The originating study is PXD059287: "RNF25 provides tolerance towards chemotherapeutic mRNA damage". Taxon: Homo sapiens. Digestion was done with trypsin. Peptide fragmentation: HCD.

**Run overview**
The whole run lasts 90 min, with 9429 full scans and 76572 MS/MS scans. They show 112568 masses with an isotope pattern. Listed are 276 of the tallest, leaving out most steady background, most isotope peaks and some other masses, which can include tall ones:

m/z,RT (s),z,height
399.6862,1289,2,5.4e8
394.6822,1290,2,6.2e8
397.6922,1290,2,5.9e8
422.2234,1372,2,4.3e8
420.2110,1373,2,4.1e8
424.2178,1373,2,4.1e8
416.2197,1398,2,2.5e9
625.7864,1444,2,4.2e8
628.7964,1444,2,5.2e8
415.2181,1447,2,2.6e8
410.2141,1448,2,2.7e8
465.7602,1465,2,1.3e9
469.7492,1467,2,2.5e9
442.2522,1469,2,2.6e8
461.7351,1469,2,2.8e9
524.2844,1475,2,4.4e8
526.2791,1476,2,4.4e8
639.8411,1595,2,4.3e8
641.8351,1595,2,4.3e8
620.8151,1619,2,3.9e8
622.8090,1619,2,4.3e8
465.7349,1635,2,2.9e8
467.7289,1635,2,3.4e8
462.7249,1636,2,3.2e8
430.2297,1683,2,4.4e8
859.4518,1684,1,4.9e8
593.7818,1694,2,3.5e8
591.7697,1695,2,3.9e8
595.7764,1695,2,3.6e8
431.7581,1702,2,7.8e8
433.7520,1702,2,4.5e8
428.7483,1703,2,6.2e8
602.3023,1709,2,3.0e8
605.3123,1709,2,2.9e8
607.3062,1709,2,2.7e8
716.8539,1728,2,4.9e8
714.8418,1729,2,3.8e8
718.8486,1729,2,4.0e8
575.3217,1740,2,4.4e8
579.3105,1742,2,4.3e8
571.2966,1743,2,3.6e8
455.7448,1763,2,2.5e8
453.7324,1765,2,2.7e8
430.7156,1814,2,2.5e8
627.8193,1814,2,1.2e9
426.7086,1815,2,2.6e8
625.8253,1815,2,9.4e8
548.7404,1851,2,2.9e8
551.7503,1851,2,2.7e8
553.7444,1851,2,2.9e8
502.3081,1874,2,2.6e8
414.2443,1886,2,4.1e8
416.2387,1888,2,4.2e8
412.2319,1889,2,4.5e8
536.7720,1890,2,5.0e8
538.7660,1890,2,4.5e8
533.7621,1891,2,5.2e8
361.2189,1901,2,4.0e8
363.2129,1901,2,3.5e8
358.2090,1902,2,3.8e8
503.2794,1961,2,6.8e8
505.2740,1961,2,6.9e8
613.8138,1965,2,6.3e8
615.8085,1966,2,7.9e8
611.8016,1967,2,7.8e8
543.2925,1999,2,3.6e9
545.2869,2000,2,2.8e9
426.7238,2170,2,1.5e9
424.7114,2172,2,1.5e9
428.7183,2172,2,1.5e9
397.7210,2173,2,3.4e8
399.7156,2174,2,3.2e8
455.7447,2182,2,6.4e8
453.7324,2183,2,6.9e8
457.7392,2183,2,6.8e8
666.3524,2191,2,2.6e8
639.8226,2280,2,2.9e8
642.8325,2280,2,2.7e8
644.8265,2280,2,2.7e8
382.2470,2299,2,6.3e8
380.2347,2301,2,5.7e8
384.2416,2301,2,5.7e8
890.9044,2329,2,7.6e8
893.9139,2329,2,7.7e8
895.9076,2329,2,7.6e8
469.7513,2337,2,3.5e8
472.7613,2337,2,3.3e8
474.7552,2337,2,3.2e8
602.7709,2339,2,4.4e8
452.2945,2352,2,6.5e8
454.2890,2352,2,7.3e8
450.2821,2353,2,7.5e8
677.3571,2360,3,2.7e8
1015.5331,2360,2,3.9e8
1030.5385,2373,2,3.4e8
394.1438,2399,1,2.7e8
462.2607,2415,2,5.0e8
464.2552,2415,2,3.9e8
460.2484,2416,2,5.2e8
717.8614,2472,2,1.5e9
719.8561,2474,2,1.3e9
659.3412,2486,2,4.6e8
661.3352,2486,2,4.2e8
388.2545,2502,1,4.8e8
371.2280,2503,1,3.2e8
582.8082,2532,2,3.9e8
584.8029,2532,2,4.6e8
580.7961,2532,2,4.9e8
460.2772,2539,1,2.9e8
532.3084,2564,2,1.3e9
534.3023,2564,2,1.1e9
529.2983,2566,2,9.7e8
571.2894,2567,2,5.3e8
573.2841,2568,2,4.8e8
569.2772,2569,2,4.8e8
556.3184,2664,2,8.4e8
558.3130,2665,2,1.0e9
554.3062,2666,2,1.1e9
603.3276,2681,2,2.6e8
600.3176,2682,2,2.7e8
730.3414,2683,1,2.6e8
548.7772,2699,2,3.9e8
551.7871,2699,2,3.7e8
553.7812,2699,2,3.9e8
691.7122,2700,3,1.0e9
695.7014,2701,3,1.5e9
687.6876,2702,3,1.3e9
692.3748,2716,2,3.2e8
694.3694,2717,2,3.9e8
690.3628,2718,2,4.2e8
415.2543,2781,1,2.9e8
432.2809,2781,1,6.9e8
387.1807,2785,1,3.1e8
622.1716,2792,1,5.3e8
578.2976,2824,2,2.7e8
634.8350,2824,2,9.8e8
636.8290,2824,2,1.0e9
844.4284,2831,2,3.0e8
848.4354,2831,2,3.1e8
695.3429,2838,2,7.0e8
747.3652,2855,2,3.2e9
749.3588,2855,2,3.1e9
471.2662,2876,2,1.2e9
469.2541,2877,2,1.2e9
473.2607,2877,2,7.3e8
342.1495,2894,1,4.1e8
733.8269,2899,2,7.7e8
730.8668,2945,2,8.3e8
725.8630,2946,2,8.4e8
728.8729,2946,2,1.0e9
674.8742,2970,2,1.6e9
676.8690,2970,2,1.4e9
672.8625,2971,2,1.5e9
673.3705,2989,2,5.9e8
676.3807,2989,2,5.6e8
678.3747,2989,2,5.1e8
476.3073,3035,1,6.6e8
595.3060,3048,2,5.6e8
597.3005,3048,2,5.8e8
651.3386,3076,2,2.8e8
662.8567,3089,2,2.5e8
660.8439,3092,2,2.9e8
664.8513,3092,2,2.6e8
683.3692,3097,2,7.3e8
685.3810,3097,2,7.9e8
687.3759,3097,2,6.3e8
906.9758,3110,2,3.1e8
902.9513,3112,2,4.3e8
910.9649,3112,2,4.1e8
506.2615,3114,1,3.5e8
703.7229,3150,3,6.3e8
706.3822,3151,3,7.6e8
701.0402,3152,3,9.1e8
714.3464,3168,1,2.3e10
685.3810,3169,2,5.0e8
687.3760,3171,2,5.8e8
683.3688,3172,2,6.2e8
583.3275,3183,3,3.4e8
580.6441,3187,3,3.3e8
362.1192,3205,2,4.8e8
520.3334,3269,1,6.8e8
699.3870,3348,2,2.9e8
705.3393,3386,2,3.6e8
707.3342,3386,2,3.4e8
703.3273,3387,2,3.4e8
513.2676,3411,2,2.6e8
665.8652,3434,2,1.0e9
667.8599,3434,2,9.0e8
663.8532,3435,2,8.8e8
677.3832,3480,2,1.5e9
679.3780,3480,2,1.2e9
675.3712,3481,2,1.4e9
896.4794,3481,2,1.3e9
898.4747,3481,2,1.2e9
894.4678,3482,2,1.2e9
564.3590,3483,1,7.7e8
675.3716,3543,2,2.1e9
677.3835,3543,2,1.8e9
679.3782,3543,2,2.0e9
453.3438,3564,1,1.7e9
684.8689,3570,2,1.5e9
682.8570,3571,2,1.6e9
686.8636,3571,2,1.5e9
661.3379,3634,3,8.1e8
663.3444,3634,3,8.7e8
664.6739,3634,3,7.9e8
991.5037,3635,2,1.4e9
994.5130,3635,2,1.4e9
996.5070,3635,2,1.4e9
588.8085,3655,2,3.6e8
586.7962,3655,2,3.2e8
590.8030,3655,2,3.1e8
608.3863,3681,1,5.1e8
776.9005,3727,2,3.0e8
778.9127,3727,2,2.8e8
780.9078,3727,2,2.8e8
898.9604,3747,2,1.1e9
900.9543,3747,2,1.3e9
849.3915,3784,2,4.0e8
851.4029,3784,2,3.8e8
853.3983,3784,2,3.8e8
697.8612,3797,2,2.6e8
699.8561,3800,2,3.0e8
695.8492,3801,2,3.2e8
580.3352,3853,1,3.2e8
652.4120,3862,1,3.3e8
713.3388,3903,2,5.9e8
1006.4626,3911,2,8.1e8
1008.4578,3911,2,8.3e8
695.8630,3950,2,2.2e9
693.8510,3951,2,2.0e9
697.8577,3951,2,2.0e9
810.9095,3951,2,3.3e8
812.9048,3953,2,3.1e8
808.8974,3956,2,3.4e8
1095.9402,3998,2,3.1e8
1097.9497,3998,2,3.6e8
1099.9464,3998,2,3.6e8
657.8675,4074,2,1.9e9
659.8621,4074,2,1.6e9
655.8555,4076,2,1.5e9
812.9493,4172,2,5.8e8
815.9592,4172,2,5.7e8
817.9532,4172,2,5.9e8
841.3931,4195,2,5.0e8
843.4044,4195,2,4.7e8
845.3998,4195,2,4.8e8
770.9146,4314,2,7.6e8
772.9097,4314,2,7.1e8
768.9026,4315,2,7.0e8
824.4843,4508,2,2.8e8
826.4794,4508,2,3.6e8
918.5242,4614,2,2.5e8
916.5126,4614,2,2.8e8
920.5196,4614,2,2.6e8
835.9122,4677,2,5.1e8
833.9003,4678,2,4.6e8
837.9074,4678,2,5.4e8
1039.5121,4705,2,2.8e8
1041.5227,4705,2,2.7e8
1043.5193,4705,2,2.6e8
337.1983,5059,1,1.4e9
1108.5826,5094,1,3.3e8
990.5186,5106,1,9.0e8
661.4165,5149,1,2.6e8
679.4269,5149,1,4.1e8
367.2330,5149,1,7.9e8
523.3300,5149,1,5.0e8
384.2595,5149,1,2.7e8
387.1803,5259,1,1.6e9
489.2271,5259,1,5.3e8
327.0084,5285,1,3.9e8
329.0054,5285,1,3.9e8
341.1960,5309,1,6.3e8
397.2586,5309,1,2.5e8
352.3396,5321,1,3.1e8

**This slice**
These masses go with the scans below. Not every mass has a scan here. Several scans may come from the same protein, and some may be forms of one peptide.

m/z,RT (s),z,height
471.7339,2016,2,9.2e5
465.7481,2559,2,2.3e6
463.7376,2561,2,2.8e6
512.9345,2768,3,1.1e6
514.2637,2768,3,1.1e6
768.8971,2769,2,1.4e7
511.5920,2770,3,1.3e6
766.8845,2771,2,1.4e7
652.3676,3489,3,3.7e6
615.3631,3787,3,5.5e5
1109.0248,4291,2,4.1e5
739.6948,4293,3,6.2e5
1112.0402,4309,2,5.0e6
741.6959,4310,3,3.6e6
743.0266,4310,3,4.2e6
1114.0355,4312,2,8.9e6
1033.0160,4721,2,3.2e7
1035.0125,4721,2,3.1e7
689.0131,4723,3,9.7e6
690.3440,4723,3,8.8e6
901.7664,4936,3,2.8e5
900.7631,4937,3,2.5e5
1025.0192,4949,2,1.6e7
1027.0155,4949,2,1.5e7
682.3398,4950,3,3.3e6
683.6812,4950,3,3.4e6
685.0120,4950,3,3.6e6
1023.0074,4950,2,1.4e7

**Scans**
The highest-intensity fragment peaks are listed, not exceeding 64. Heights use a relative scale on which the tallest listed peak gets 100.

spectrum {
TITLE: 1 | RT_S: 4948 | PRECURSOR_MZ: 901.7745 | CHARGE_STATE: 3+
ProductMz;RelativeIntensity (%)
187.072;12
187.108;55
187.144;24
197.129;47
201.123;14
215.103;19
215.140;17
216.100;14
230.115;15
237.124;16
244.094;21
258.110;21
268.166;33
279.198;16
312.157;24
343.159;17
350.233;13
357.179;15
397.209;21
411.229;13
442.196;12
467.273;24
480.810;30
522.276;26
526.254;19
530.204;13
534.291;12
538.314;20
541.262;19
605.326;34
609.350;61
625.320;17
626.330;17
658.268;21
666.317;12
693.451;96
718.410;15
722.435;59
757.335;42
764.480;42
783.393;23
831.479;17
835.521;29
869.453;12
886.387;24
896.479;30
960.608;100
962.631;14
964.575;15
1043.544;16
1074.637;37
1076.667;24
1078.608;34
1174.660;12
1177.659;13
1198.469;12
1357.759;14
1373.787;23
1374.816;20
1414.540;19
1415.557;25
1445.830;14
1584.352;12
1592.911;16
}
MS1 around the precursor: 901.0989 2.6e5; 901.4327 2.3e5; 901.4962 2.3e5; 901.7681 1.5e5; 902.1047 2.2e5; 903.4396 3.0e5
Interpreted peaks: b5 = 530.204 | y5 = 534.291 | y6 = 605.326 | b6 = 658.268 | y7 = 718.410 | b7 = 757.335 | b8 = 886.387 | b12 = 1414.540
Candidates:
1. TDPSEQVEGNC[+125.0477]EIVNELIAASTQK selected as M+3 (fair)
2. TDPSEQVEGNC[+125.0477]EIVN[+0.9840]ELIAASTQK selected as M+2 (speculative)
From: SHC SH2 domain-binding protein 1 (SHCBP1, Q8NEM2), if the peptide is right

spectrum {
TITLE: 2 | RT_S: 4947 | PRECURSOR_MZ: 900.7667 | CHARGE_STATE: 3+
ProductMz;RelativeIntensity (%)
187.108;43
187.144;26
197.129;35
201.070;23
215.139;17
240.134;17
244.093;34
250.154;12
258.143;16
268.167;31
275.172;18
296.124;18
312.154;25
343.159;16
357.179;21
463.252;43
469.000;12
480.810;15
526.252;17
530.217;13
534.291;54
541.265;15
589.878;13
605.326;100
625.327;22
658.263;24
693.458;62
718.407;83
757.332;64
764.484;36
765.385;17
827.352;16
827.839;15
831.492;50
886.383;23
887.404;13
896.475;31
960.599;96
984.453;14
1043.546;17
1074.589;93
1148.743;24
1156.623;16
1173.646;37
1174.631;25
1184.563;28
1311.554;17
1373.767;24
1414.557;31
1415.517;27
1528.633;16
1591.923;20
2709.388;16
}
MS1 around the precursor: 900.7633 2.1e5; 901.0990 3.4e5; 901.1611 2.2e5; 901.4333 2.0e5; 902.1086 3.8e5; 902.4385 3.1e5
Interpreted peaks: internal NE = 244.093 | y2-NH3 = 258.143 | y2 = 275.172 | b3-H2O = 296.124 | internal VNE = 343.159 | internal EQV = 357.179 | y4 = 463.252 | b5 = 530.217 | y5 = 534.291 | internal PSEQV = 541.265 | y6 = 605.326 | b6 = 658.263 | y7 = 718.407 | b7 = 757.332 | y8 = 831.492 | b8 = 886.383 | y10 = 1074.589 | y11-NH3 = 1156.623 | y11 = 1173.646 | b12 = 1414.557
Candidates:
1. TDPSEQVEGNC[+125.0477]EIVNELIAASTQK (good)
From: SHC SH2 domain-binding protein 1 (SHCBP1, Q8NEM2)

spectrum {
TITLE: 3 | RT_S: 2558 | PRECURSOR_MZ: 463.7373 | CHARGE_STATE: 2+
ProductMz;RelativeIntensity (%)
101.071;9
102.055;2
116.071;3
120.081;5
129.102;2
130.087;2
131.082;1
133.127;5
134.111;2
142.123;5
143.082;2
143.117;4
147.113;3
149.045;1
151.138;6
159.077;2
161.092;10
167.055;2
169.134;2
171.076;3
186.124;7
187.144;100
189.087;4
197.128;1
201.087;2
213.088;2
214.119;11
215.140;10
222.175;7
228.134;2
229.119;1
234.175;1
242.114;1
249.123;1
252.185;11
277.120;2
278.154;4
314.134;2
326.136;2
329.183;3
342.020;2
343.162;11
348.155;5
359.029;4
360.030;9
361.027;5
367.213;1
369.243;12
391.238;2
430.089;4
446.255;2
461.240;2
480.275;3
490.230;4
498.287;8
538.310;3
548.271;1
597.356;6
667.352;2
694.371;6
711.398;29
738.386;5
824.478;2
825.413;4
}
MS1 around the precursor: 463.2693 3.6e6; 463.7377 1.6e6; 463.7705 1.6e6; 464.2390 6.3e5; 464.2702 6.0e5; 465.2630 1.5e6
Interpreted peaks: Imm-E = 102.055 | Imm-F = 120.081 | y1-H2O = 129.102 | y1-NH3 = 130.087 | y1 = 147.113 | a2 = 161.092 | b2-H2O = 171.076 | b2 = 189.087 | b3-H2O = 242.114 | y2 = 278.154 | y3 = 391.238 | y4 = 538.310 | y5 = 667.352 | y6 = 738.386 | y7 = 825.413
Candidates:
1. TSAEFLMK (good)
From: SHC SH2 domain-binding protein 1 (SHCBP1, Q8NEM2)

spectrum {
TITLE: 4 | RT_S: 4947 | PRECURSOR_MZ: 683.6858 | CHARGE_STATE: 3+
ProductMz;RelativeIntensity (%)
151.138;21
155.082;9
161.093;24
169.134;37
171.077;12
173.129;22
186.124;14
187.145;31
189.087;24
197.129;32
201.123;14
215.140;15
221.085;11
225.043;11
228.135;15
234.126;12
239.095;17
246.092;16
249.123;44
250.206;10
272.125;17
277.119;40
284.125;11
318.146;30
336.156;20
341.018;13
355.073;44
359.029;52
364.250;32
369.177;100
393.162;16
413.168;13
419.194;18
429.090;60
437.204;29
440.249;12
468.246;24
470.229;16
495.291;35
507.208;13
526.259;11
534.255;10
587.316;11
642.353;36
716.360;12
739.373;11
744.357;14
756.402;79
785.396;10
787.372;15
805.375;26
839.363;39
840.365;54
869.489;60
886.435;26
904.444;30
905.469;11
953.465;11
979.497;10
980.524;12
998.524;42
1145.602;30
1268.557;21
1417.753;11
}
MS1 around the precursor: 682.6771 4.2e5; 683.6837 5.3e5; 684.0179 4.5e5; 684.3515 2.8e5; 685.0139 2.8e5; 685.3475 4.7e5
Interpreted peaks: y1 = 151.138 | a2 = 161.093 | internal PV-CO = 169.134 | b2-H2O = 171.077 | b2 = 189.087 | internal PV = 197.129 | internal LN = 228.135 | internal MN = 246.092 | internal FT = 249.123 | y2 = 250.206 | internal VGD = 272.125 | internal FE = 277.119 | b3-H2O = 318.146 | b3 = 336.156 | y3 = 364.250 | internal PVGD = 369.177 | internal NFM = 393.162 | b4-H2O = 419.194 | b4 = 437.204 | internal PVGDV = 468.246 | y4 = 495.291 | b5 = 534.255 | y6-NH3 = 739.373 | y6 = 756.402 | b8 = 805.375 | y7 = 869.489 | b9-H2O = 886.435 | b9 = 904.444 | y8-H2O = 980.524 | y8 = 998.524 | y9 = 1145.602
Candidates:
1. TSFTPVGDVFELNFMNVK(+4.03) (firm)
From: Dolichyl-diphosphooligosaccharide--protein glycosyltransferase subunit 2 (RPN2, P04844)

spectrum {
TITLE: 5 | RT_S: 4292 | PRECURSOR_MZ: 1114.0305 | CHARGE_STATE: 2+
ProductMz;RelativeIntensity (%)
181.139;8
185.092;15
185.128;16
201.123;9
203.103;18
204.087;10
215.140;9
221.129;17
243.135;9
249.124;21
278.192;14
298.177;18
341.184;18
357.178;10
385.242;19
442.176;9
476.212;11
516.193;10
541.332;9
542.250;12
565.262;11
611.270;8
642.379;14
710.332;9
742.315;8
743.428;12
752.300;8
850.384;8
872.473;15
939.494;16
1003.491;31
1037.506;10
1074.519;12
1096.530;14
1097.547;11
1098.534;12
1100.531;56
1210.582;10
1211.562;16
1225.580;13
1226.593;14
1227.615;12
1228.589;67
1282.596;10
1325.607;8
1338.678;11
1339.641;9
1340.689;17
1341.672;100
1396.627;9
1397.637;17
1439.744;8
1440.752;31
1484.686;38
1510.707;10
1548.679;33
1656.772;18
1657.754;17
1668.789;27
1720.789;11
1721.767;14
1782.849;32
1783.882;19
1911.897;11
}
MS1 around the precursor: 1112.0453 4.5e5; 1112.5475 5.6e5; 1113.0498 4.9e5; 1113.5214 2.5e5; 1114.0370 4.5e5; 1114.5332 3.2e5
Interpreted peaks: b2-H2O = 185.092 | y1 = 185.128 | internal VT = 201.123 | b2 = 203.103 | internal TL = 215.140 | internal LE = 243.135 | b3-H2O = 298.177 | internal LEN = 357.178 | y3 = 385.242 | internal NC[+125.0477]V = 442.176 | y5 = 541.332 | b5-NH3 = 542.250 | y6 = 642.379 | y7 = 743.428 | y8 = 872.473 | y9 = 1100.531 | y10-H2O = 1210.582 | y10-NH3 = 1211.562 | y10 = 1228.589 | y11 = 1341.672 | y12 = 1440.752 | y13 = 1668.789 | y14 = 1782.849 | y15 = 1911.897
Candidates:
1. TTLENC[+125.0477]VLQC[+125.0477]ETTGVTVR[+10.0083] (good)
From: SHC SH2 domain-binding protein 1 (SHCBP1, Q8NEM2)

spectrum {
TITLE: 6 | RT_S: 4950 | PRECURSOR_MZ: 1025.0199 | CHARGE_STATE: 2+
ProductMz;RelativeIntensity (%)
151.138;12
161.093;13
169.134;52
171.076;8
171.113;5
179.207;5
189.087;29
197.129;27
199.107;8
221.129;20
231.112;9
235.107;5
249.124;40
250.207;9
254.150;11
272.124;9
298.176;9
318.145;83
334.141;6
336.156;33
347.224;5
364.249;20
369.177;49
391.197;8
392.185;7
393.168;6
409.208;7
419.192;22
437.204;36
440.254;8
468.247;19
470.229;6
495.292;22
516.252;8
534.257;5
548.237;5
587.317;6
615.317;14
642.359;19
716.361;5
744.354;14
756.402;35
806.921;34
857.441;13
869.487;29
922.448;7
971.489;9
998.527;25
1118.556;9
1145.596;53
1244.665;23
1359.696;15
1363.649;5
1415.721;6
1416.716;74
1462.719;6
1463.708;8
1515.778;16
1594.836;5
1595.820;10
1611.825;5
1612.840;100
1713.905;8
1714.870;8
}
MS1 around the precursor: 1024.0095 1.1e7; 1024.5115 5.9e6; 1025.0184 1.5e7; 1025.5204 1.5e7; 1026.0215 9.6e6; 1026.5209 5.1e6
The same neutral mass as scan 4, at another charge and at about the same time. The peaks in common include that scan's y1, y2, y3, y4, y6, y7, y8 and y9.
Interpreted peaks: y1 = 151.138 | a2 = 161.093 | internal PV-CO = 169.134 | b2-H2O = 171.076 | internal TP-CO = 171.113 | b2 = 189.087 | internal PV = 197.129 | internal TP = 199.107 | internal FT-CO = 221.129 | internal FT-H2O = 231.112 | internal SF = 235.107 | internal FT = 249.124 | y2 = 250.207 | internal PVG = 254.150 | internal VGD = 272.124 | internal TPV = 298.176 | b3-H2O = 318.145 | b3 = 336.156 | y3-NH3 = 347.224 | y3 = 364.249 | internal PVGD = 369.177 | a4 = 409.208 | b4-H2O = 419.192 | b4 = 437.204 | internal PVGDV = 468.247 | y4 = 495.292 | b5-H2O = 516.252 | b5 = 534.257 | b6-H2O = 615.317 | y5 = 642.359 | y6 = 756.402 | y14^2 = 806.921 | y15^2 = 857.441 | y7 = 869.487 | y8 = 998.527 | y9 = 1145.596 | y10 = 1244.665 | y11 = 1359.696 | y12 = 1416.716 | y13 = 1515.778 | y14-H2O = 1594.836 | y14-NH3 = 1595.820 | y14 = 1612.840
Candidates:
1. TSFTPVGDVFELNFMNVK(+4.03) (firm)
From: Dolichyl-diphosphooligosaccharide--protein glycosyltransferase subunit 2 (RPN2, P04844)

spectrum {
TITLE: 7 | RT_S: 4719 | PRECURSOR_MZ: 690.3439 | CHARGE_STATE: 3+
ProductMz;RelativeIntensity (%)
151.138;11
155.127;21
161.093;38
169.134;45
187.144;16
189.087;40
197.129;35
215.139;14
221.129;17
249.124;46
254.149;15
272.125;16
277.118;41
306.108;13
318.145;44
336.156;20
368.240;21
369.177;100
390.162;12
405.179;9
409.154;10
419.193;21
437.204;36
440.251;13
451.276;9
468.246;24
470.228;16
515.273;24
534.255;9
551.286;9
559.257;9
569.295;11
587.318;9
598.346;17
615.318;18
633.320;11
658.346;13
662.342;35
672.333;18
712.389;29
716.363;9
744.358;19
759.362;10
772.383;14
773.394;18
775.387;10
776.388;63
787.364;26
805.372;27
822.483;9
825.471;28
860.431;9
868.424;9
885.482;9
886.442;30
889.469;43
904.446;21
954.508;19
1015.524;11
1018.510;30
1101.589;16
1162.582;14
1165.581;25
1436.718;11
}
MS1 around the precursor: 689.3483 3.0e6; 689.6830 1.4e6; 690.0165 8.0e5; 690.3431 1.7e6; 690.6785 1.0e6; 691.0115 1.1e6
Against scan 4, the neutral mass is about 19.97 Da heavier. Recurring here: scan 4's b2, b3, b4, b5, b8 and b9. Shifted by that mass: that scan's y4 to 515.273, y6 to 776.388, y7 to 889.469, y8 to 1018.510, y9 to 1165.581.
Interpreted peaks: y1 = 155.127 | a2 = 161.093 | internal PV-CO = 169.134 | b2 = 189.087 | internal PV = 197.129 | internal FT-CO = 221.129 | internal FT = 249.124 | internal PVG = 254.149 | internal VGD = 272.125 | internal FE = 277.118 | b3-H2O = 318.145 | b3 = 336.156 | y3 = 368.240 | internal PVGD = 369.177 | internal NFM(+15.99) = 409.154 | b4-H2O = 419.193 | b4 = 437.204 | y4-CH4SO = 451.276 | internal PVGDV = 468.246 | y4 = 515.273 | b5 = 534.255 | y5-CH4SO = 598.346 | b6-H2O = 615.318 | b6 = 633.320 | y5 = 662.342 | b7-H2O = 672.333 | y6-CH4SO = 712.389 | y6-NH3 = 759.362 | y6 = 776.388 | b8-H2O = 787.364 | b8 = 805.372 | y7-CH4SO = 825.471 | b9-H2O = 886.442 | y7 = 889.469 | b9 = 904.446 | y8-CH4SO = 954.508 | y8 = 1018.510 | y9-CH4SO = 1101.589 | y9 = 1165.581
Candidates:
1. TSFTPVGDVFELNFM(+15.99)NVK(+8.01) (firm)
From: Dolichyl-diphosphooligosaccharide--protein glycosyltransferase subunit 2 (RPN2, P04844)

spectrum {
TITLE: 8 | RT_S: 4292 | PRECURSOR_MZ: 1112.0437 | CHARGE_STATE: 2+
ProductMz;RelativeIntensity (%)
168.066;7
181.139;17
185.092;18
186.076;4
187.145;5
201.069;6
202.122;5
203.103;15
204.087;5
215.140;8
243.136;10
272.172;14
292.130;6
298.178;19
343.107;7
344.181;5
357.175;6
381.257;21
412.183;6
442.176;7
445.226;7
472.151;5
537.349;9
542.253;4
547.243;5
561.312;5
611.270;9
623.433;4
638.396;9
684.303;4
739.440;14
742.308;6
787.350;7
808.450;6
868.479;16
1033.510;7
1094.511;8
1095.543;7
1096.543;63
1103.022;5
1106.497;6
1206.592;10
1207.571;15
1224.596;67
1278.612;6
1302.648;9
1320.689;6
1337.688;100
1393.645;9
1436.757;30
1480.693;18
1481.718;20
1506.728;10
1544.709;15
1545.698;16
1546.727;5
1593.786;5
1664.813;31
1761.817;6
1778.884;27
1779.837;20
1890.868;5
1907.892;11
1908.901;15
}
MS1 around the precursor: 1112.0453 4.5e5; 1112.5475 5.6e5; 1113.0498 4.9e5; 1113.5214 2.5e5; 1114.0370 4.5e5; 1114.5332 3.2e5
Compared with scan 5, this peptide measures about 3.97 Da lighter. The peaks in common include that scan's b2. Moved by the same mass: that scan's y5 to 537.349, y6 to 638.396, y7 to 739.440, y8 to 868.479, y9 to 1096.543.
Interpreted peaks: y1 = 181.139 | b2-H2O = 185.092 | internal TL-CO = 187.145 | b2 = 203.103 | internal TL = 215.140 | internal LE = 243.136 | b3-H2O = 298.178 | internal NC[+125.0477] = 343.107 | internal TLE = 344.181 | internal LEN = 357.175 | y3 = 381.257 | internal NC[+125.0477]V = 442.176 | b4 = 445.226 | internal ENC[+125.0477] = 472.151 | y5 = 537.349 | b5-NH3 = 542.253 | y6 = 638.396 | y7 = 739.440 | y8 = 868.479 | y9 = 1096.543 | y10-H2O = 1206.592 | y10-NH3 = 1207.571 | y10 = 1224.596 | y11 = 1337.688 | y12 = 1436.757 | y13 = 1664.813 | y14-NH3 = 1761.817 | y15-NH3 = 1890.868 | y15 = 1907.892 | y15 isotope = 1908.901
Candidates:
1. TTLENC[+125.0477]VLQC[+125.0477]ETTGVTVR[+6.0201] (good)
From: SHC SH2 domain-binding protein 1 (SHCBP1, Q8NEM2)

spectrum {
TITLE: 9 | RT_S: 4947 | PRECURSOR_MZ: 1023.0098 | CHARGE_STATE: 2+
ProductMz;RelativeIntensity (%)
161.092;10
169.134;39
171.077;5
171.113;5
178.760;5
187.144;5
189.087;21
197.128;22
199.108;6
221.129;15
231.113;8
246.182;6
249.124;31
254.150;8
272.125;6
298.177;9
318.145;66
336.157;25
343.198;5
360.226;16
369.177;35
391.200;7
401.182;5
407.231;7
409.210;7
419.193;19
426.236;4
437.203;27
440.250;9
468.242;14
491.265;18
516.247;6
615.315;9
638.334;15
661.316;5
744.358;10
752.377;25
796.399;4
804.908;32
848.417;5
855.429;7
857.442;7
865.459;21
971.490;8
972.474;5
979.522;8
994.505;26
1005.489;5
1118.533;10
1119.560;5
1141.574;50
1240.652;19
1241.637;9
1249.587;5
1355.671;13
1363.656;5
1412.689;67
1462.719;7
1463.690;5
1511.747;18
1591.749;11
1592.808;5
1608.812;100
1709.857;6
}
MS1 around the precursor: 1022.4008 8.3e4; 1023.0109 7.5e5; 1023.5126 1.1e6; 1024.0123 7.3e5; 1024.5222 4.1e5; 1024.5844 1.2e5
Compared with scan 6, this peptide measures about 4.02 Da lighter. Shared peaks include scan 6's b2, b3 and b4. Moved by the same mass: that scan's y2 to 246.182, y3 to 360.226, y4 to 491.265, y5 to 638.334, y6 to 752.377.
Interpreted peaks: a2 = 161.092 | internal PV-CO = 169.134 | b2-H2O = 171.077 | internal TP-CO = 171.113 | b2 = 189.087 | internal PV = 197.128 | internal TP = 199.108 | internal FT-CO = 221.129 | internal FT-H2O = 231.113 | y2 = 246.182 | internal FT = 249.124 | internal PVG = 254.150 | internal VGD = 272.125 | internal TPV = 298.177 | b3-H2O = 318.145 | b3 = 336.157 | y3-NH3 = 343.198 | y3 = 360.226 | internal PVGD = 369.177 | a4 = 409.210 | b4-H2O = 419.193 | b4 = 437.203 | internal PVGDV = 468.242 | y4 = 491.265 | b5-H2O = 516.247 | b6-H2O = 615.315 | y5 = 638.334 | y6 = 752.377 | y14-NH3^2 = 796.399 | y14^2 = 804.908 | y15^2 = 855.429 | y7 = 865.459 | y17^2 = 972.474 | y8 = 994.505 | y9 = 1141.574 | y10 = 1240.652 | y11 = 1355.671 | y12 = 1412.689 | y13 = 1511.747 | y14 = 1608.812 | y15 = 1709.857
Candidates:
1. TSFTPVGDVFELNFMNVK (firm)
From: Dolichyl-diphosphooligosaccharide--protein glycosyltransferase subunit 2 (RPN2, P04844)

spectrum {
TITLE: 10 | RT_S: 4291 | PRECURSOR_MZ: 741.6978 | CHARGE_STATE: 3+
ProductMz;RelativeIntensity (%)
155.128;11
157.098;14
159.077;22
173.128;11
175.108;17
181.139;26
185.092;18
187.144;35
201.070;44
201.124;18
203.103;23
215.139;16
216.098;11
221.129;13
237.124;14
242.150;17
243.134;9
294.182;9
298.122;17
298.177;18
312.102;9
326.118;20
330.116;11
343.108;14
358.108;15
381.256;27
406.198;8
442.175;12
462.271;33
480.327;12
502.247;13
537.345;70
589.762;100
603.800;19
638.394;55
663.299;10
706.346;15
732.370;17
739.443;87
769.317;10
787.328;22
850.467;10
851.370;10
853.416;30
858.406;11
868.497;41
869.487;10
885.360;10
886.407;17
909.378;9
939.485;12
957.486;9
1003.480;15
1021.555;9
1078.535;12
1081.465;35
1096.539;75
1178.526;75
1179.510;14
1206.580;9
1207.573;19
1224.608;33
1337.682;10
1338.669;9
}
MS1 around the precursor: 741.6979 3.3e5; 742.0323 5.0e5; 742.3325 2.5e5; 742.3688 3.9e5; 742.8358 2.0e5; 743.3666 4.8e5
Same neutral mass as scan 8, at another charge and at about the same time. Shared peaks include scan 8's y1, y3, y5, y6, y7, y9, y10 and y11.
Interpreted peaks: internal GV = 157.098 | internal TG = 159.077 | internal VT-CO = 173.128 | a2 = 175.108 | y1 = 181.139 | b2-H2O = 185.092 | internal TL-CO = 187.144 | internal VT = 201.124 | b2 = 203.103 | internal TL = 215.139 | internal LQ = 242.150 | internal LE = 243.134 | b3-H2O = 298.177 | internal NC[+125.0477] = 343.108 | internal C[+125.0477]E = 358.108 | y3 = 381.256 | internal NC[+125.0477]V = 442.175 | y4 = 480.327 | y5 = 537.345 | y10-H2O^2 = 603.800 | y6 = 638.394 | y7 = 739.443 | b6-H2O = 769.317 | b6 = 787.328 | y8-H2O = 850.467 | a7 = 858.406 | b7 = 886.407 | y9-H2O = 1078.535 | y9 = 1096.539 | y10-H2O = 1206.580 | y10-NH3 = 1207.573 | y10 = 1224.608 | y11 = 1337.682
Candidates:
1. TTLENC[+125.0477]VLQC[+125.0477]ETTGVTVR[+6.0201] (good)
From: SHC SH2 domain-binding protein 1 (SHCBP1, Q8NEM2)

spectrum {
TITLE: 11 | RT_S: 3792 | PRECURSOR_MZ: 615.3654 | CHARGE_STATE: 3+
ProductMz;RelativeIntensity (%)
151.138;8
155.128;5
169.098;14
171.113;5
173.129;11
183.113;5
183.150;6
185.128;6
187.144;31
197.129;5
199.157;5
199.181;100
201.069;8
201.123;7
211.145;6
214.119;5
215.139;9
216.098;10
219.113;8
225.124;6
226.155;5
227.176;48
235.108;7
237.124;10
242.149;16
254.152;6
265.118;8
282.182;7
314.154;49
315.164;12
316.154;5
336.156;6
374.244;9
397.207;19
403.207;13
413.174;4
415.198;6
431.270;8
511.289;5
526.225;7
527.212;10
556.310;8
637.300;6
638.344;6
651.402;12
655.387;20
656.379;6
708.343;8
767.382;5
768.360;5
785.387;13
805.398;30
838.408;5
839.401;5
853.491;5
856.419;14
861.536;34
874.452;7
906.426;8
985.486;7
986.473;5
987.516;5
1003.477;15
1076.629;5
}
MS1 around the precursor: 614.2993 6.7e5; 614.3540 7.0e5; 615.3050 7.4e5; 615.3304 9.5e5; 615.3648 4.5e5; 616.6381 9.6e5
Interpreted peaks: y1 = 151.138 | b2-NH3 = 225.124 | b2 = 242.149 | y8^2 = 431.270 | b5 = 556.310 | b6-NH3 = 638.344 | y6 = 651.402 | b6 = 655.387 | y8 = 861.536 | y10 = 1076.629
Candidates:
1. LQVTNVLSQPLTQATVK(+4.03) (good)
From: Dolichyl-diphosphooligosaccharide--protein glycosyltransferase subunit 2 (RPN2, P04844)

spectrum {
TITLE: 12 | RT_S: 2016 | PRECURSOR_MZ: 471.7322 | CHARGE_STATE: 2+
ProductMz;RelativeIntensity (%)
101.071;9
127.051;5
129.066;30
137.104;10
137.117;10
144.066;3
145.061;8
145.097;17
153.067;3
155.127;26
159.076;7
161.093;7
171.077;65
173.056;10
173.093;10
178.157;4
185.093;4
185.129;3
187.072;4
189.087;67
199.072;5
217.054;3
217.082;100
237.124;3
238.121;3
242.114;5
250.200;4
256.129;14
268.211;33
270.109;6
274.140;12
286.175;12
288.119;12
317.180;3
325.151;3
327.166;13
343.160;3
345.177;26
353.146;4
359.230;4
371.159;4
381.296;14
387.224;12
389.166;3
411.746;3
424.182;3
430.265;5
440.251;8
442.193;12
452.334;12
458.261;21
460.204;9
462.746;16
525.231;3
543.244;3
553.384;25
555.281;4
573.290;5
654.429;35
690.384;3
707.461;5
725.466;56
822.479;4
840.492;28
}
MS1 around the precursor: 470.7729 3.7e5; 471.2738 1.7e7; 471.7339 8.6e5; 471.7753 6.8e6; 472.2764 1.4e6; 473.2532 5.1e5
Interpreted peaks: a2 = 161.093 | b2-H2O = 171.077 | b2 = 189.087 | b3-H2O = 242.114 | b4-H2O = 371.159 | b4 = 389.166 | y6-CH4SO = 690.384
Candidates:
1. TSAEFLM(+15.99)K (fair)
From: SHC SH2 domain-binding protein 1 (SHCBP1, Q8NEM2), if the peptide is right

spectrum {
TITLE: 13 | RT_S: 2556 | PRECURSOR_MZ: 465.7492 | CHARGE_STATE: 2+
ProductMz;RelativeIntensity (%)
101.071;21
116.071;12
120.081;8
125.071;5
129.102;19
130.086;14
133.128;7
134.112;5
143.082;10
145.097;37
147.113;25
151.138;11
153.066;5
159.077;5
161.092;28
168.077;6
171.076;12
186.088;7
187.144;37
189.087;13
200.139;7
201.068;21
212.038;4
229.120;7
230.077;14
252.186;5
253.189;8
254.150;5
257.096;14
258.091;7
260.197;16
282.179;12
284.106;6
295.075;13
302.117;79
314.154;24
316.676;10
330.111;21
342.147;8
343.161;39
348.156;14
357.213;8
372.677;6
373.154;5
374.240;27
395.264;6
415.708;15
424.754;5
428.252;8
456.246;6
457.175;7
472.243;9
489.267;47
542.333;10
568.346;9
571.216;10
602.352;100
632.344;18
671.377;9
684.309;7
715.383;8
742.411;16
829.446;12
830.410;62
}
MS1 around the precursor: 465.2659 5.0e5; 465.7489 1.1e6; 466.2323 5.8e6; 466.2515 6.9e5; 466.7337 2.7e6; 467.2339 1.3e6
Relative to scan 3, the neutral mass is about 4.02 Da heavier. Recurring here: scan 3's b2. Shifted by that mass: that scan's y1 to 151.138, y2 to 282.179, y3 to 395.264, y4 to 542.333, y5 to 671.377.
Interpreted peaks: Imm-F = 120.081 | y1-H2O = 133.128 | y1-NH3 = 134.112 | y1 = 151.138 | a2 = 161.092 | b2-H2O = 171.076 | b2 = 189.087 | y2 = 282.179 | y3 = 395.264 | y4 = 542.333 | y5 = 671.377 | y6 = 742.411 | y7 = 829.446
Candidates:
1. TSAEFLMK(+4.03) (good)
From: SHC SH2 domain-binding protein 1 (SHCBP1, Q8NEM2)

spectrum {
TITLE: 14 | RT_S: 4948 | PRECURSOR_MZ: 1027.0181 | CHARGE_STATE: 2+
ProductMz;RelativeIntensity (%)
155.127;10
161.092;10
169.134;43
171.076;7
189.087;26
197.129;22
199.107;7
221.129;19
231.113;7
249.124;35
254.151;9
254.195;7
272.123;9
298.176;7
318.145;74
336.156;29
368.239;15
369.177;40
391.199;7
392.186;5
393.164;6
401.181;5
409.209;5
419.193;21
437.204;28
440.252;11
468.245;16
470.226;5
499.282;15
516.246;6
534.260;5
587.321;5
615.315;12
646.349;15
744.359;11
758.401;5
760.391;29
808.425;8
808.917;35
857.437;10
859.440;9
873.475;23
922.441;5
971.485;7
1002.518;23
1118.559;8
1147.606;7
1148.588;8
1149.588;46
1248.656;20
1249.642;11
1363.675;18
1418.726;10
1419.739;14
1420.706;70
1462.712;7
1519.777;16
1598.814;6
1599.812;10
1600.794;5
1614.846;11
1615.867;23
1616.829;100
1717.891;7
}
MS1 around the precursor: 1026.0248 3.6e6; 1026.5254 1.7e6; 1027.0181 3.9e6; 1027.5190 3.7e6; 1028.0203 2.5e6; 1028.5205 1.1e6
Against scan 9, the neutral mass is about 8.02 Da heavier. Recurring here: scan 9's b2, b3 and b4. Shifted by that mass: that scan's y2 to 254.195, y3 to 368.239, y4 to 499.282, y5 to 646.349, y6 to 760.391.
Interpreted peaks: y1 = 155.127 | a2 = 161.092 | internal PV-CO = 169.134 | b2-H2O = 171.076 | b2 = 189.087 | internal PV = 197.129 | internal TP = 199.107 | internal FT-CO = 221.129 | internal FT-H2O = 231.113 | internal FT = 249.124 | internal PVG = 254.151 | y2 = 254.195 | internal VGD = 272.123 | internal TPV = 298.176 | b3-H2O = 318.145 | b3 = 336.156 | y3 = 368.239 | internal PVGD = 369.177 | a4 = 409.209 | b4-H2O = 419.193 | b4 = 437.204 | internal PVGDV = 468.245 | y4 = 499.282 | b5-H2O = 516.246 | b5 = 534.260 | b6-H2O = 615.315 | y5 = 646.349 | y6 = 760.391 | y14^2 = 808.917 | y15^2 = 859.440 | y7 = 873.475 | y8 = 1002.518 | y9 = 1149.588 | y10 = 1248.656 | y11 = 1363.675 | y12 = 1420.706 | y13 = 1519.777 | y14-H2O = 1598.814 | y14-NH3 = 1599.812 | y14 = 1616.829
Candidates:
1. TSFTPVGDVFELNFMNVK(+8.01) (firm)
From: Dolichyl-diphosphooligosaccharide--protein glycosyltransferase subunit 2 (RPN2, P04844)

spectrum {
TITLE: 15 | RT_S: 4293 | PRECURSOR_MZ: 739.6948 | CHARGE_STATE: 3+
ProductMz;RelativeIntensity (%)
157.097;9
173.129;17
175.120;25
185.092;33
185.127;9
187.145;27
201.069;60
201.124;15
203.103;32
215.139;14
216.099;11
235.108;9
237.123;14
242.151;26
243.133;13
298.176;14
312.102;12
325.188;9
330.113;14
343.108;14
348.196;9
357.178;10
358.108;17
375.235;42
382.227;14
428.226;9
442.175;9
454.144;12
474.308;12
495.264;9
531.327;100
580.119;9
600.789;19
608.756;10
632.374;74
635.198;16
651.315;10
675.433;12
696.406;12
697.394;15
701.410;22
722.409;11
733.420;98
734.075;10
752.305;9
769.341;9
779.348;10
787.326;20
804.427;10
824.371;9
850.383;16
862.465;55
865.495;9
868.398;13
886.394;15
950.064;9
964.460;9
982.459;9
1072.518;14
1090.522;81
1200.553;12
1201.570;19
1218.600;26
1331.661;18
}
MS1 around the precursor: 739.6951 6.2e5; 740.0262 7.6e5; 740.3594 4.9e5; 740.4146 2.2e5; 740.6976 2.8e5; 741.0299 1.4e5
Relative to scan 10, the neutral mass is about 6.01 Da lighter. Recurring here: that scan's b2, b6 and b7. Shifted by that mass: scan 10's y4 to 474.308, y5 to 531.327, y6 to 632.374, y7 to 733.420, y9 to 1090.522.
Interpreted peaks: internal GV = 157.097 | internal VT-CO = 173.129 | y1 = 175.120 | b2-H2O = 185.092 | internal TL-CO = 187.145 | internal VT = 201.124 | b2 = 203.103 | internal TL = 215.139 | internal LQ = 242.151 | internal LE = 243.133 | b3-H2O = 298.176 | internal C[+125.0477]E-CO = 330.113 | internal NC[+125.0477] = 343.108 | internal LEN = 357.178 | internal C[+125.0477]E = 358.108 | y3 = 375.235 | internal NC[+125.0477]V = 442.175 | y4 = 474.308 | y5 = 531.327 | y10-H2O^2 = 600.789 | y6 = 632.374 | y7 = 733.420 | b6 = 787.326 | y8 = 862.465 | b7-H2O = 868.398 | b7 = 886.394 | b8-NH3 = 982.459 | y9-H2O = 1072.518 | y9 = 1090.522 | y10-H2O = 1200.553 | y10-NH3 = 1201.570 | y10 = 1218.600 | y11 = 1331.661
Candidates:
1. TTLENC[+125.0477]VLQC[+125.0477]ETTGVTVR (good)
From: SHC SH2 domain-binding protein 1 (SHCBP1, Q8NEM2)

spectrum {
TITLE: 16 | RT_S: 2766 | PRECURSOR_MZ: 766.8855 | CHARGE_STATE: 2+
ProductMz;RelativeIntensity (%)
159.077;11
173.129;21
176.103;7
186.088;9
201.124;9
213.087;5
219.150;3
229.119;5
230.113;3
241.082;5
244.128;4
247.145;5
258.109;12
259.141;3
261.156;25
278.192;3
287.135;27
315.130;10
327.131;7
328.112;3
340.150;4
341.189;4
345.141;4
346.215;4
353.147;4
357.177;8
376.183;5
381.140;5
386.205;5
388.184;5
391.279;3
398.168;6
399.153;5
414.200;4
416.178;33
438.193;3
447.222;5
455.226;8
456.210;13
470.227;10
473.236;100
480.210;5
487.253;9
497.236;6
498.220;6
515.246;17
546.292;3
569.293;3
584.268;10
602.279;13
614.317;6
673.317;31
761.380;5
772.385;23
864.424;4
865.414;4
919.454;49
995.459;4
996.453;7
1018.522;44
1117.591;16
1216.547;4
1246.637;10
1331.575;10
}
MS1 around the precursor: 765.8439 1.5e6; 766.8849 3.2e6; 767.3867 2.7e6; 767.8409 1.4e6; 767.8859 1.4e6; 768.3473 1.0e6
Interpreted peaks: b2 = 159.077 | internal GQ = 186.088 | internal EV-CO = 201.124 | internal PD = 213.087 | internal VF-CO = 219.150 | internal EV = 229.119 | internal QE-CO = 230.113 | y2-NH3 = 244.128 | internal VF = 247.145 | internal QE = 258.109 | a3 = 259.141 | y2 = 261.156 | b3 = 287.135 | internal GQE = 315.130 | internal PDN = 327.131 | internal VVF = 346.215 | internal QEV = 357.177 | y3 = 376.183 | a4 = 388.184 | b4-H2O = 398.168 | b4-NH3 = 399.153 | internal GQEV = 414.200 | b4 = 416.178 | internal FVAE = 447.222 | y4-H2O = 455.226 | y4-NH3 = 456.210 | y4 = 473.236 | a5 = 487.253 | b5-H2O = 497.236 | b5-NH3 = 498.220 | b5 = 515.246 | y5-H2O = 584.268 | y5 = 602.279 | b6 = 614.317 | y6 = 673.317 | b7 = 761.380 | y7 = 772.385 | y8 = 919.454 | y9 = 1018.522 | y10 = 1117.591 | y11 = 1246.637
Candidates:
1. TGQEVVFVAEPDNK (firm)
From: Dolichyl-diphosphooligosaccharide--protein glycosyltransferase subunit 2 (RPN2, P04844)

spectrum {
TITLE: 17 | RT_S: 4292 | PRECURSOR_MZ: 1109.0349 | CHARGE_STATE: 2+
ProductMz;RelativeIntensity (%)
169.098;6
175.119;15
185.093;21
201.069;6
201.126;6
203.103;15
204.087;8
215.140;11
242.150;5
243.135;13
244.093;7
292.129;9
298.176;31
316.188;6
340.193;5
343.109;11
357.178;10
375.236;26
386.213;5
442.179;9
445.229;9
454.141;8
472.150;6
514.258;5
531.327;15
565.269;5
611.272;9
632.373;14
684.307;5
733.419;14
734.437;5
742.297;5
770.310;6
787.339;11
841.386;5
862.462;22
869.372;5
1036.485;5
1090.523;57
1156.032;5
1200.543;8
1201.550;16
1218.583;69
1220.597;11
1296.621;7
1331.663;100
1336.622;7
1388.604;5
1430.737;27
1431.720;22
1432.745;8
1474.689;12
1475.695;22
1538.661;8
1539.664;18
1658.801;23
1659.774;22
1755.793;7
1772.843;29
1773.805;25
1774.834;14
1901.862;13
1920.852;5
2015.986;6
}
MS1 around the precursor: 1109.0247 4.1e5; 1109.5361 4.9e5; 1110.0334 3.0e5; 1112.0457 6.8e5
Same neutral mass as scan 15, at another charge and at about the same time. Shared peaks include that scan's y3, y5, y6, y7, y8, y9, y10 and y11.
Interpreted peaks: y1 = 175.119 | b2-H2O = 185.093 | internal VT = 201.126 | b2 = 203.103 | internal TL = 215.140 | internal LQ = 242.150 | internal LE = 243.135 | internal EN = 244.093 | b3-H2O = 298.176 | b3 = 316.188 | internal NC[+125.0477] = 343.109 | internal LEN = 357.178 | y3 = 375.236 | internal NC[+125.0477]V = 442.179 | b4 = 445.229 | internal ENC[+125.0477]-H2O = 454.141 | internal ENC[+125.0477] = 472.150 | y5 = 531.327 | y6 = 632.373 | y7 = 733.419 | b6-NH3 = 770.310 | b6 = 787.339 | y8 = 862.462 | b7-NH3 = 869.372 | y9 = 1090.523 | y10-NH3 = 1201.550 | y10 = 1218.583 | y11 = 1331.663 | y12 = 1430.737 | y13 = 1658.801 | y14-NH3 = 1755.793 | y14 = 1772.843 | y15 = 1901.862
Candidates:
1. TTLENC[+125.0477]VLQC[+125.0477]ETTGVTVR (good)
From: SHC SH2 domain-binding protein 1 (SHCBP1, Q8NEM2)

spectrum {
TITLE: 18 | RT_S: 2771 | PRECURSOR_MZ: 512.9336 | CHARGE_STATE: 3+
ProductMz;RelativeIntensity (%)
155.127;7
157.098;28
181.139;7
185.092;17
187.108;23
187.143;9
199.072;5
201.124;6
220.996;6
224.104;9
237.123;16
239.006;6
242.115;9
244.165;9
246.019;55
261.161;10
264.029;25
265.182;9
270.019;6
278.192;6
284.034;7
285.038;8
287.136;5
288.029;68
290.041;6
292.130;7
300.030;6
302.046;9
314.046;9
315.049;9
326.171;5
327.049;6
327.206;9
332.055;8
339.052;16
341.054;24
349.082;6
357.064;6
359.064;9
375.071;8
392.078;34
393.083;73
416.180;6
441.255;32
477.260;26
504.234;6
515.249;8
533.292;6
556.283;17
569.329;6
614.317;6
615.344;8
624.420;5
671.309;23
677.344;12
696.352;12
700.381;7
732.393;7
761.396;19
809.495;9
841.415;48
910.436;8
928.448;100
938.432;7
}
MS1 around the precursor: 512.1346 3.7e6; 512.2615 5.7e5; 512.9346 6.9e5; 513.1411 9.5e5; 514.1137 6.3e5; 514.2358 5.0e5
Relative to scan 16, the neutral mass is about 4.02 Da heavier. Shared peaks include that scan's b3, b4, b5 and b6. Shifted by that mass: scan 16's y2 to 265.182, y4 to 477.260, y6 to 677.344.
Interpreted peaks: y2 = 265.182 | b3 = 287.136 | b4 = 416.180 | y4 = 477.260 | b5 = 515.249 | b6 = 614.317 | y6 = 677.344
Candidates:
1. TGQEVVFVAEPDNK(+4.03) (good)
From: Dolichyl-diphosphooligosaccharide--protein glycosyltransferase subunit 2 (RPN2, P04844)

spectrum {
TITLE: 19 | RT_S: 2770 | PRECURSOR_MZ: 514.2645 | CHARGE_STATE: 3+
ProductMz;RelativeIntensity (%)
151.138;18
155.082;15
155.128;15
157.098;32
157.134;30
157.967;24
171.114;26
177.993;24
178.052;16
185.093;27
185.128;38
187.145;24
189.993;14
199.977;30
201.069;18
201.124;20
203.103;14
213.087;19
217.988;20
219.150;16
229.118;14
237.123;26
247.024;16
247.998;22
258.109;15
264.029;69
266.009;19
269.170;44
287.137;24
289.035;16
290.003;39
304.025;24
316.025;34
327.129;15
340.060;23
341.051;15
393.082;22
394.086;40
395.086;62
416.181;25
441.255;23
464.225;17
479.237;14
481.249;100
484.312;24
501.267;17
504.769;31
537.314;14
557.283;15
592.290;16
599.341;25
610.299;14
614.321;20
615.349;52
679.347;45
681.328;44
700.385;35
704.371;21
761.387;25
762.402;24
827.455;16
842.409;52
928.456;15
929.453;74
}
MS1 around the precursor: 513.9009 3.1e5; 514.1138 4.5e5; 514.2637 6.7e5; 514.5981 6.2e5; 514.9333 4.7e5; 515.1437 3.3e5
Compared with scan 16, the neutral mass is about 8.02 Da heavier. Shared peaks include that scan's b3, b4, b6 and b7. Moved by the same mass: scan 16's y2 to 269.170, y4 to 481.249, y5 to 610.299, y6 to 681.328.
Interpreted peaks: y1 = 155.128 | y2 = 269.170 | b3 = 287.137 | internal PDN = 327.129 | b4 = 416.181 | y4-NH3 = 464.225 | y4 = 481.249 | y9-H2O^2 = 504.769 | y5-H2O = 592.290 | y5 = 610.299 | b6 = 614.321 | y6 = 681.328 | b7 = 761.387 | y7-H2O = 762.402
Candidates:
1. TGQEVVFVAEPDNK(+8.01) (firm)
From: Dolichyl-diphosphooligosaccharide--protein glycosyltransferase subunit 2 (RPN2, P04844)

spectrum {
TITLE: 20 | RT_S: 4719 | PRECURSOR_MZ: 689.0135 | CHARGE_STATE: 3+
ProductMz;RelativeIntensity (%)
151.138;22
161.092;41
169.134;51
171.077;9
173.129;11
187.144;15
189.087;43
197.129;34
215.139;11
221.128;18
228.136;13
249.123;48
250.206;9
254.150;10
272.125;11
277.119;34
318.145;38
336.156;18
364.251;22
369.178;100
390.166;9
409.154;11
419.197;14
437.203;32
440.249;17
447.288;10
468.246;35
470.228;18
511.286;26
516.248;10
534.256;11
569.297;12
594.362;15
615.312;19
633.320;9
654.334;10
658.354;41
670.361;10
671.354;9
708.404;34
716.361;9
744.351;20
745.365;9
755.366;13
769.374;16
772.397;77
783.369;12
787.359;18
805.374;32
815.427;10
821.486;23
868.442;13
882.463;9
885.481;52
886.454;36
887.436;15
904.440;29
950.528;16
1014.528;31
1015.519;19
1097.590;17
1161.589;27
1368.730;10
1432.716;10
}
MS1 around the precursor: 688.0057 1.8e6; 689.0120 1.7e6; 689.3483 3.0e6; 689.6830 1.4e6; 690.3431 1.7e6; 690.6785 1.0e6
Against scan 4, this peptide measures about 15.98 Da heavier. The peaks in common include that scan's b3, b4, b5, b8, b9, y1, y2 and y3. Shifted by that mass: scan 4's y4 to 511.286, y6 to 772.397, y7 to 885.481, y8 to 1014.528, y9 to 1161.589.
Interpreted peaks: y1 = 151.138 | a2 = 161.092 | internal PV-CO = 169.134 | b2-H2O = 171.077 | b2 = 189.087 | internal PV = 197.129 | internal FT-CO = 221.128 | internal LN = 228.136 | internal FT = 249.123 | y2 = 250.206 | internal PVG = 254.150 | internal VGD = 272.125 | internal FE = 277.119 | b3-H2O = 318.145 | b3 = 336.156 | y3 = 364.251 | internal PVGD = 369.178 | internal NFM(+15.99) = 409.154 | b4-H2O = 419.197 | b4 = 437.203 | y4-CH4SO = 447.288 | internal PVGDV = 468.246 | y4 = 511.286 | b5-H2O = 516.248 | b5 = 534.256 | b6-H2O = 615.312 | b6 = 633.320 | y5 = 658.354 | y6-CH4SO = 708.404 | y6-NH3 = 755.366 | y6 = 772.397 | b8-H2O = 787.359 | b8 = 805.374 | y7-CH4SO = 821.486 | y7 = 885.481 | b9 = 904.440 | y8-CH4SO = 950.528 | y8 = 1014.528 | y9-CH4SO = 1097.590 | y9 = 1161.589 | y12 = 1432.716
Candidates:
1. TSFTPVGDVFELNFM(+15.99)NVK(+4.03) (firm)
From: Dolichyl-diphosphooligosaccharide--protein glycosyltransferase subunit 2 (RPN2, P04844)

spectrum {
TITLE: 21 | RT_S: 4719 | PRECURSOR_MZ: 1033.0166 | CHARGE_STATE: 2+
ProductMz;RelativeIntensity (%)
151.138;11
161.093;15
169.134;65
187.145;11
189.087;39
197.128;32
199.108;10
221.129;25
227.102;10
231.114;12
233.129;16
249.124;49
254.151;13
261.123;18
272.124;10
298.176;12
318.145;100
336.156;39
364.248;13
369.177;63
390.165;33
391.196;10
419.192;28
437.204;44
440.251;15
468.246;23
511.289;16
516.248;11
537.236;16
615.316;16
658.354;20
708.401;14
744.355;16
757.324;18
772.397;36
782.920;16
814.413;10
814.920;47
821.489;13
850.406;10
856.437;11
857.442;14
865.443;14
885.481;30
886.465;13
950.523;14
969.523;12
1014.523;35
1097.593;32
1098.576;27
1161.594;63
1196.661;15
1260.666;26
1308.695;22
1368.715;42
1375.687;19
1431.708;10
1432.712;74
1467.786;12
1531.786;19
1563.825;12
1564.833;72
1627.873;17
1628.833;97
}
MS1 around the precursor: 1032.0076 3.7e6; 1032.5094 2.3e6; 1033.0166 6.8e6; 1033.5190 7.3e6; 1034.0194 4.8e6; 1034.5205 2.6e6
Same neutral mass as scan 20, at another charge and at about the same time. Shared peaks include scan 20's y3, y4, y5, y6, y7, y8, y9 and y12.
Interpreted peaks: y1 = 151.138 | a2 = 161.093 | internal PV-CO = 169.134 | b2 = 189.087 | internal PV = 197.128 | internal TP = 199.108 | internal FT-CO = 221.129 | internal FT-H2O = 231.114 | internal FT = 249.124 | internal PVG = 254.151 | internal VGD = 272.124 | internal TPV = 298.176 | b3-H2O = 318.145 | b3 = 336.156 | y3 = 364.248 | internal PVGD = 369.177 | b4-H2O = 419.192 | b4 = 437.204 | internal PVGDV = 468.246 | y4 = 511.289 | b5-H2O = 516.248 | b6-H2O = 615.316 | y5 = 658.354 | y6-CH4SO = 708.401 | y6 = 772.397 | y14-CH4SO^2 = 782.920 | y14^2 = 814.920 | y7-CH4SO = 821.489 | y15-H2O^2 = 856.437 | y15^2 = 865.443 | y7 = 885.481 | y8-CH4SO = 950.523 | y8 = 1014.523 | y9-CH4SO = 1097.593 | y9 = 1161.594 | y10-CH4SO = 1196.661 | y10 = 1260.666 | y12-CH4SO = 1368.715 | y11 = 1375.687 | y12 = 1432.712 | y13-CH4SO = 1467.786 | y13 = 1531.786 | y14-CH4SO = 1564.833 | y14 = 1628.833
Candidates:
1. TSFTPVGDVFELNFM(+15.99)NVK(+4.03) (firm)
From: Dolichyl-diphosphooligosaccharide--protein glycosyltransferase subunit 2 (RPN2, P04844)

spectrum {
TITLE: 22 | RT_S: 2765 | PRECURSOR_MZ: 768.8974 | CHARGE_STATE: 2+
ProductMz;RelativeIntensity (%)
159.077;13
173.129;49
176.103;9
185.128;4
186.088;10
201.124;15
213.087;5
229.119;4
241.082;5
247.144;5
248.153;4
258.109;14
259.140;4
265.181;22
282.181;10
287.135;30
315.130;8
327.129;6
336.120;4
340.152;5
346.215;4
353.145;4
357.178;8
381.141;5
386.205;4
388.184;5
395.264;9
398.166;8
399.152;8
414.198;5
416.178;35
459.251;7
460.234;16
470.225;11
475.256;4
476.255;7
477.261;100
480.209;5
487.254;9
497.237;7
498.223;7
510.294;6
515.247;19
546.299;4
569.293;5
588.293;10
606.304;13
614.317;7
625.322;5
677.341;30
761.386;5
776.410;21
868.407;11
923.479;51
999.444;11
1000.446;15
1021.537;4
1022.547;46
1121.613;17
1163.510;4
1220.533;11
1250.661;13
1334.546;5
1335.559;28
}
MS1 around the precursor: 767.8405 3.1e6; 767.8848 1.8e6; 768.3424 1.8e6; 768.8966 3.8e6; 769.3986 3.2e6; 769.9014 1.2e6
Same neutral mass as scan 18, in a different charge state and at about the same time. The peaks in common include that scan's b3, b4, b5, b6, y2, y4 and y6.
Interpreted peaks: b2 = 159.077 | internal GQ = 186.088 | internal EV-CO = 201.124 | internal PD = 213.087 | internal EV = 229.119 | internal VF = 247.144 | y2-NH3 = 248.153 | internal QE = 258.109 | a3 = 259.140 | y2 = 265.181 | b3 = 287.135 | internal GQE = 315.130 | internal PDN = 327.129 | internal VVF = 346.215 | internal QEV = 357.178 | a4 = 388.184 | b4-H2O = 398.166 | b4-NH3 = 399.152 | internal GQEV = 414.198 | b4 = 416.178 | y4-H2O = 459.251 | y4-NH3 = 460.234 | internal EVVF = 475.256 | y4 = 477.261 | a5 = 487.254 | b5-H2O = 497.237 | b5-NH3 = 498.223 | b5 = 515.247 | y5-H2O = 588.293 | y5 = 606.304 | b6 = 614.317 | y6 = 677.341 | b7 = 761.386 | y7 = 776.410 | y8 = 923.479 | y9 = 1022.547 | y10 = 1121.613 | y11 = 1250.661
Candidates:
1. TGQEVVFVAEPDNK(+4.03) (firm)
From: Dolichyl-diphosphooligosaccharide--protein glycosyltransferase subunit 2 (RPN2, P04844)

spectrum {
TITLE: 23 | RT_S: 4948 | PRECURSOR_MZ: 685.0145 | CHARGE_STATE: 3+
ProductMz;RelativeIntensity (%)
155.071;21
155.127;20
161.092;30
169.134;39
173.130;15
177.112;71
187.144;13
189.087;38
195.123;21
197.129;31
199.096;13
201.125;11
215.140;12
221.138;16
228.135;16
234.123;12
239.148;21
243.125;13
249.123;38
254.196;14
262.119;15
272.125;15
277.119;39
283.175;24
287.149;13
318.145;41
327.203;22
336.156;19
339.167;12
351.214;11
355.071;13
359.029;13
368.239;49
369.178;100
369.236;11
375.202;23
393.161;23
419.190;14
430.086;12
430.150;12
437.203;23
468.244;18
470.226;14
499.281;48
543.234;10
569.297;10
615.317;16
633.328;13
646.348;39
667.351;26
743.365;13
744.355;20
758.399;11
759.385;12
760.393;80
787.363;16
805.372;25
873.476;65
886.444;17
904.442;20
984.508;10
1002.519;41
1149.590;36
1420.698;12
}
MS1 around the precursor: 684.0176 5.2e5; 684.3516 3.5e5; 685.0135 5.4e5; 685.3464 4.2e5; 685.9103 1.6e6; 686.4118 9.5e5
Same neutral mass as scan 14, at another charge and at about the same time. Shared peaks include that scan's y3, y4, y5, y6, y7, y8, y9 and y12.
Interpreted peaks: y1 = 155.127 | a2 = 161.092 | internal PV-CO = 169.134 | b2 = 189.087 | internal PV = 197.129 | internal LN = 228.135 | internal NF-CO = 234.123 | internal FT = 249.123 | y2 = 254.196 | internal NF = 262.119 | internal VGD = 272.125 | internal FE = 277.119 | b3-H2O = 318.145 | b3 = 336.156 | y3-NH3 = 351.214 | y3 = 368.239 | internal PVGD = 369.178 | internal LNF = 375.202 | internal NFM = 393.161 | b4-H2O = 419.190 | b4 = 437.203 | internal PVGDV = 468.244 | y4 = 499.281 | b6-H2O = 615.317 | b6 = 633.328 | y5 = 646.348 | y6-NH3 = 743.365 | y6 = 760.393 | b8-H2O = 787.363 | b8 = 805.372 | y7 = 873.476 | b9 = 904.442 | y8-H2O = 984.508 | y8 = 1002.519 | y9 = 1149.590 | y12 = 1420.698
Candidates:
1. TSFTPVGDVFELNFMNVK(+8.01) (firm)
From: Dolichyl-diphosphooligosaccharide--protein glycosyltransferase subunit 2 (RPN2, P04844)

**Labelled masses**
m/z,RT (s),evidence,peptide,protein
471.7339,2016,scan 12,TSAEFLM(+15.99)K (uncertain),"SHCBP1, if the peptide is right"
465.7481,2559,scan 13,TSAEFLMK(+4.03),SHCBP1
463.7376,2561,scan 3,TSAEFLMK,SHCBP1
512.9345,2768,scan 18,TGQEVVFVAEPDNK(+4.03),RPN2
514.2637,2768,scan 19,TGQEVVFVAEPDNK(+8.01),RPN2
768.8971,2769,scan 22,TGQEVVFVAEPDNK(+4.03),RPN2
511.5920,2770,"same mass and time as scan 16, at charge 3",TGQEVVFVAEPDNK,RPN2
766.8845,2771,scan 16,TGQEVVFVAEPDNK,RPN2
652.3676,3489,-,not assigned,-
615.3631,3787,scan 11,LQVTNVLSQPLTQATVK(+4.03),RPN2
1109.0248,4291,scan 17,TTLENC[+125.0477]VLQC[+125.0477]ETTGVTVR,SHCBP1
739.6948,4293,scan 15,TTLENC[+125.0477]VLQC[+125.0477]ETTGVTVR,SHCBP1
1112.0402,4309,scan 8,TTLENC[+125.0477]VLQC[+125.0477]ETTGVTVR[+6.0201],SHCBP1
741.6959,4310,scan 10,TTLENC[+125.0477]VLQC[+125.0477]ETTGVTVR[+6.0201],SHCBP1
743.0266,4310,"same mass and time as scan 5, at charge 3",TTLENC[+125.0477]VLQC[+125.0477]ETTGVTVR[+10.0083],SHCBP1
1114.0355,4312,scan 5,TTLENC[+125.0477]VLQC[+125.0477]ETTGVTVR[+10.0083],SHCBP1
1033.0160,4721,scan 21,TSFTPVGDVFELNFM(+15.99)NVK(+4.03),RPN2
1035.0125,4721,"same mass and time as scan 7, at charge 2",TSFTPVGDVFELNFM(+15.99)NVK(+8.01),RPN2
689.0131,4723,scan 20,TSFTPVGDVFELNFM(+15.99)NVK(+4.03),RPN2
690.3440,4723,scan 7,TSFTPVGDVFELNFM(+15.99)NVK(+8.01),RPN2
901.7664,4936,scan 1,TDPSEQVEGNC[+125.0477]EIVNELIAASTQK selected as M+3 (uncertain),"SHCBP1, if the peptide is right"
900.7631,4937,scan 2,TDPSEQVEGNC[+125.0477]EIVNELIAASTQK,SHCBP1
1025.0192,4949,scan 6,TSFTPVGDVFELNFMNVK(+4.03),RPN2
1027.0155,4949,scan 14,TSFTPVGDVFELNFMNVK(+8.01),RPN2
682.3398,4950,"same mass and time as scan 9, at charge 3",TSFTPVGDVFELNFMNVK,RPN2
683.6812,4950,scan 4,TSFTPVGDVFELNFMNVK(+4.03),RPN2
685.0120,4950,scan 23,TSFTPVGDVFELNFMNVK(+8.01),RPN2
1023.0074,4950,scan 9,TSFTPVGDVFELNFMNVK,RPN2

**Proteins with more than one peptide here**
- Scans 2, 3, 5, 8, 10, 13, 15 and 17: 3 peptides of SHC SH2 domain-binding protein 1 (SHCBP1, Q8NEM2). These scans cover residues 455-480 and 602-625 of its 672 residues. Scans 1 and 12 may belong here too.
- Scans 4, 6, 7, 9, 11, 14, 16, 18, 19, 20, 21, 22 and 23: 3 peptides of Dolichyl-diphosphooligosaccharide--protein glycosyltransferase subunit 2 (RPN2, P04844). These scans cover residues 290-306, 323-340 and 443-456 of its 631 residues.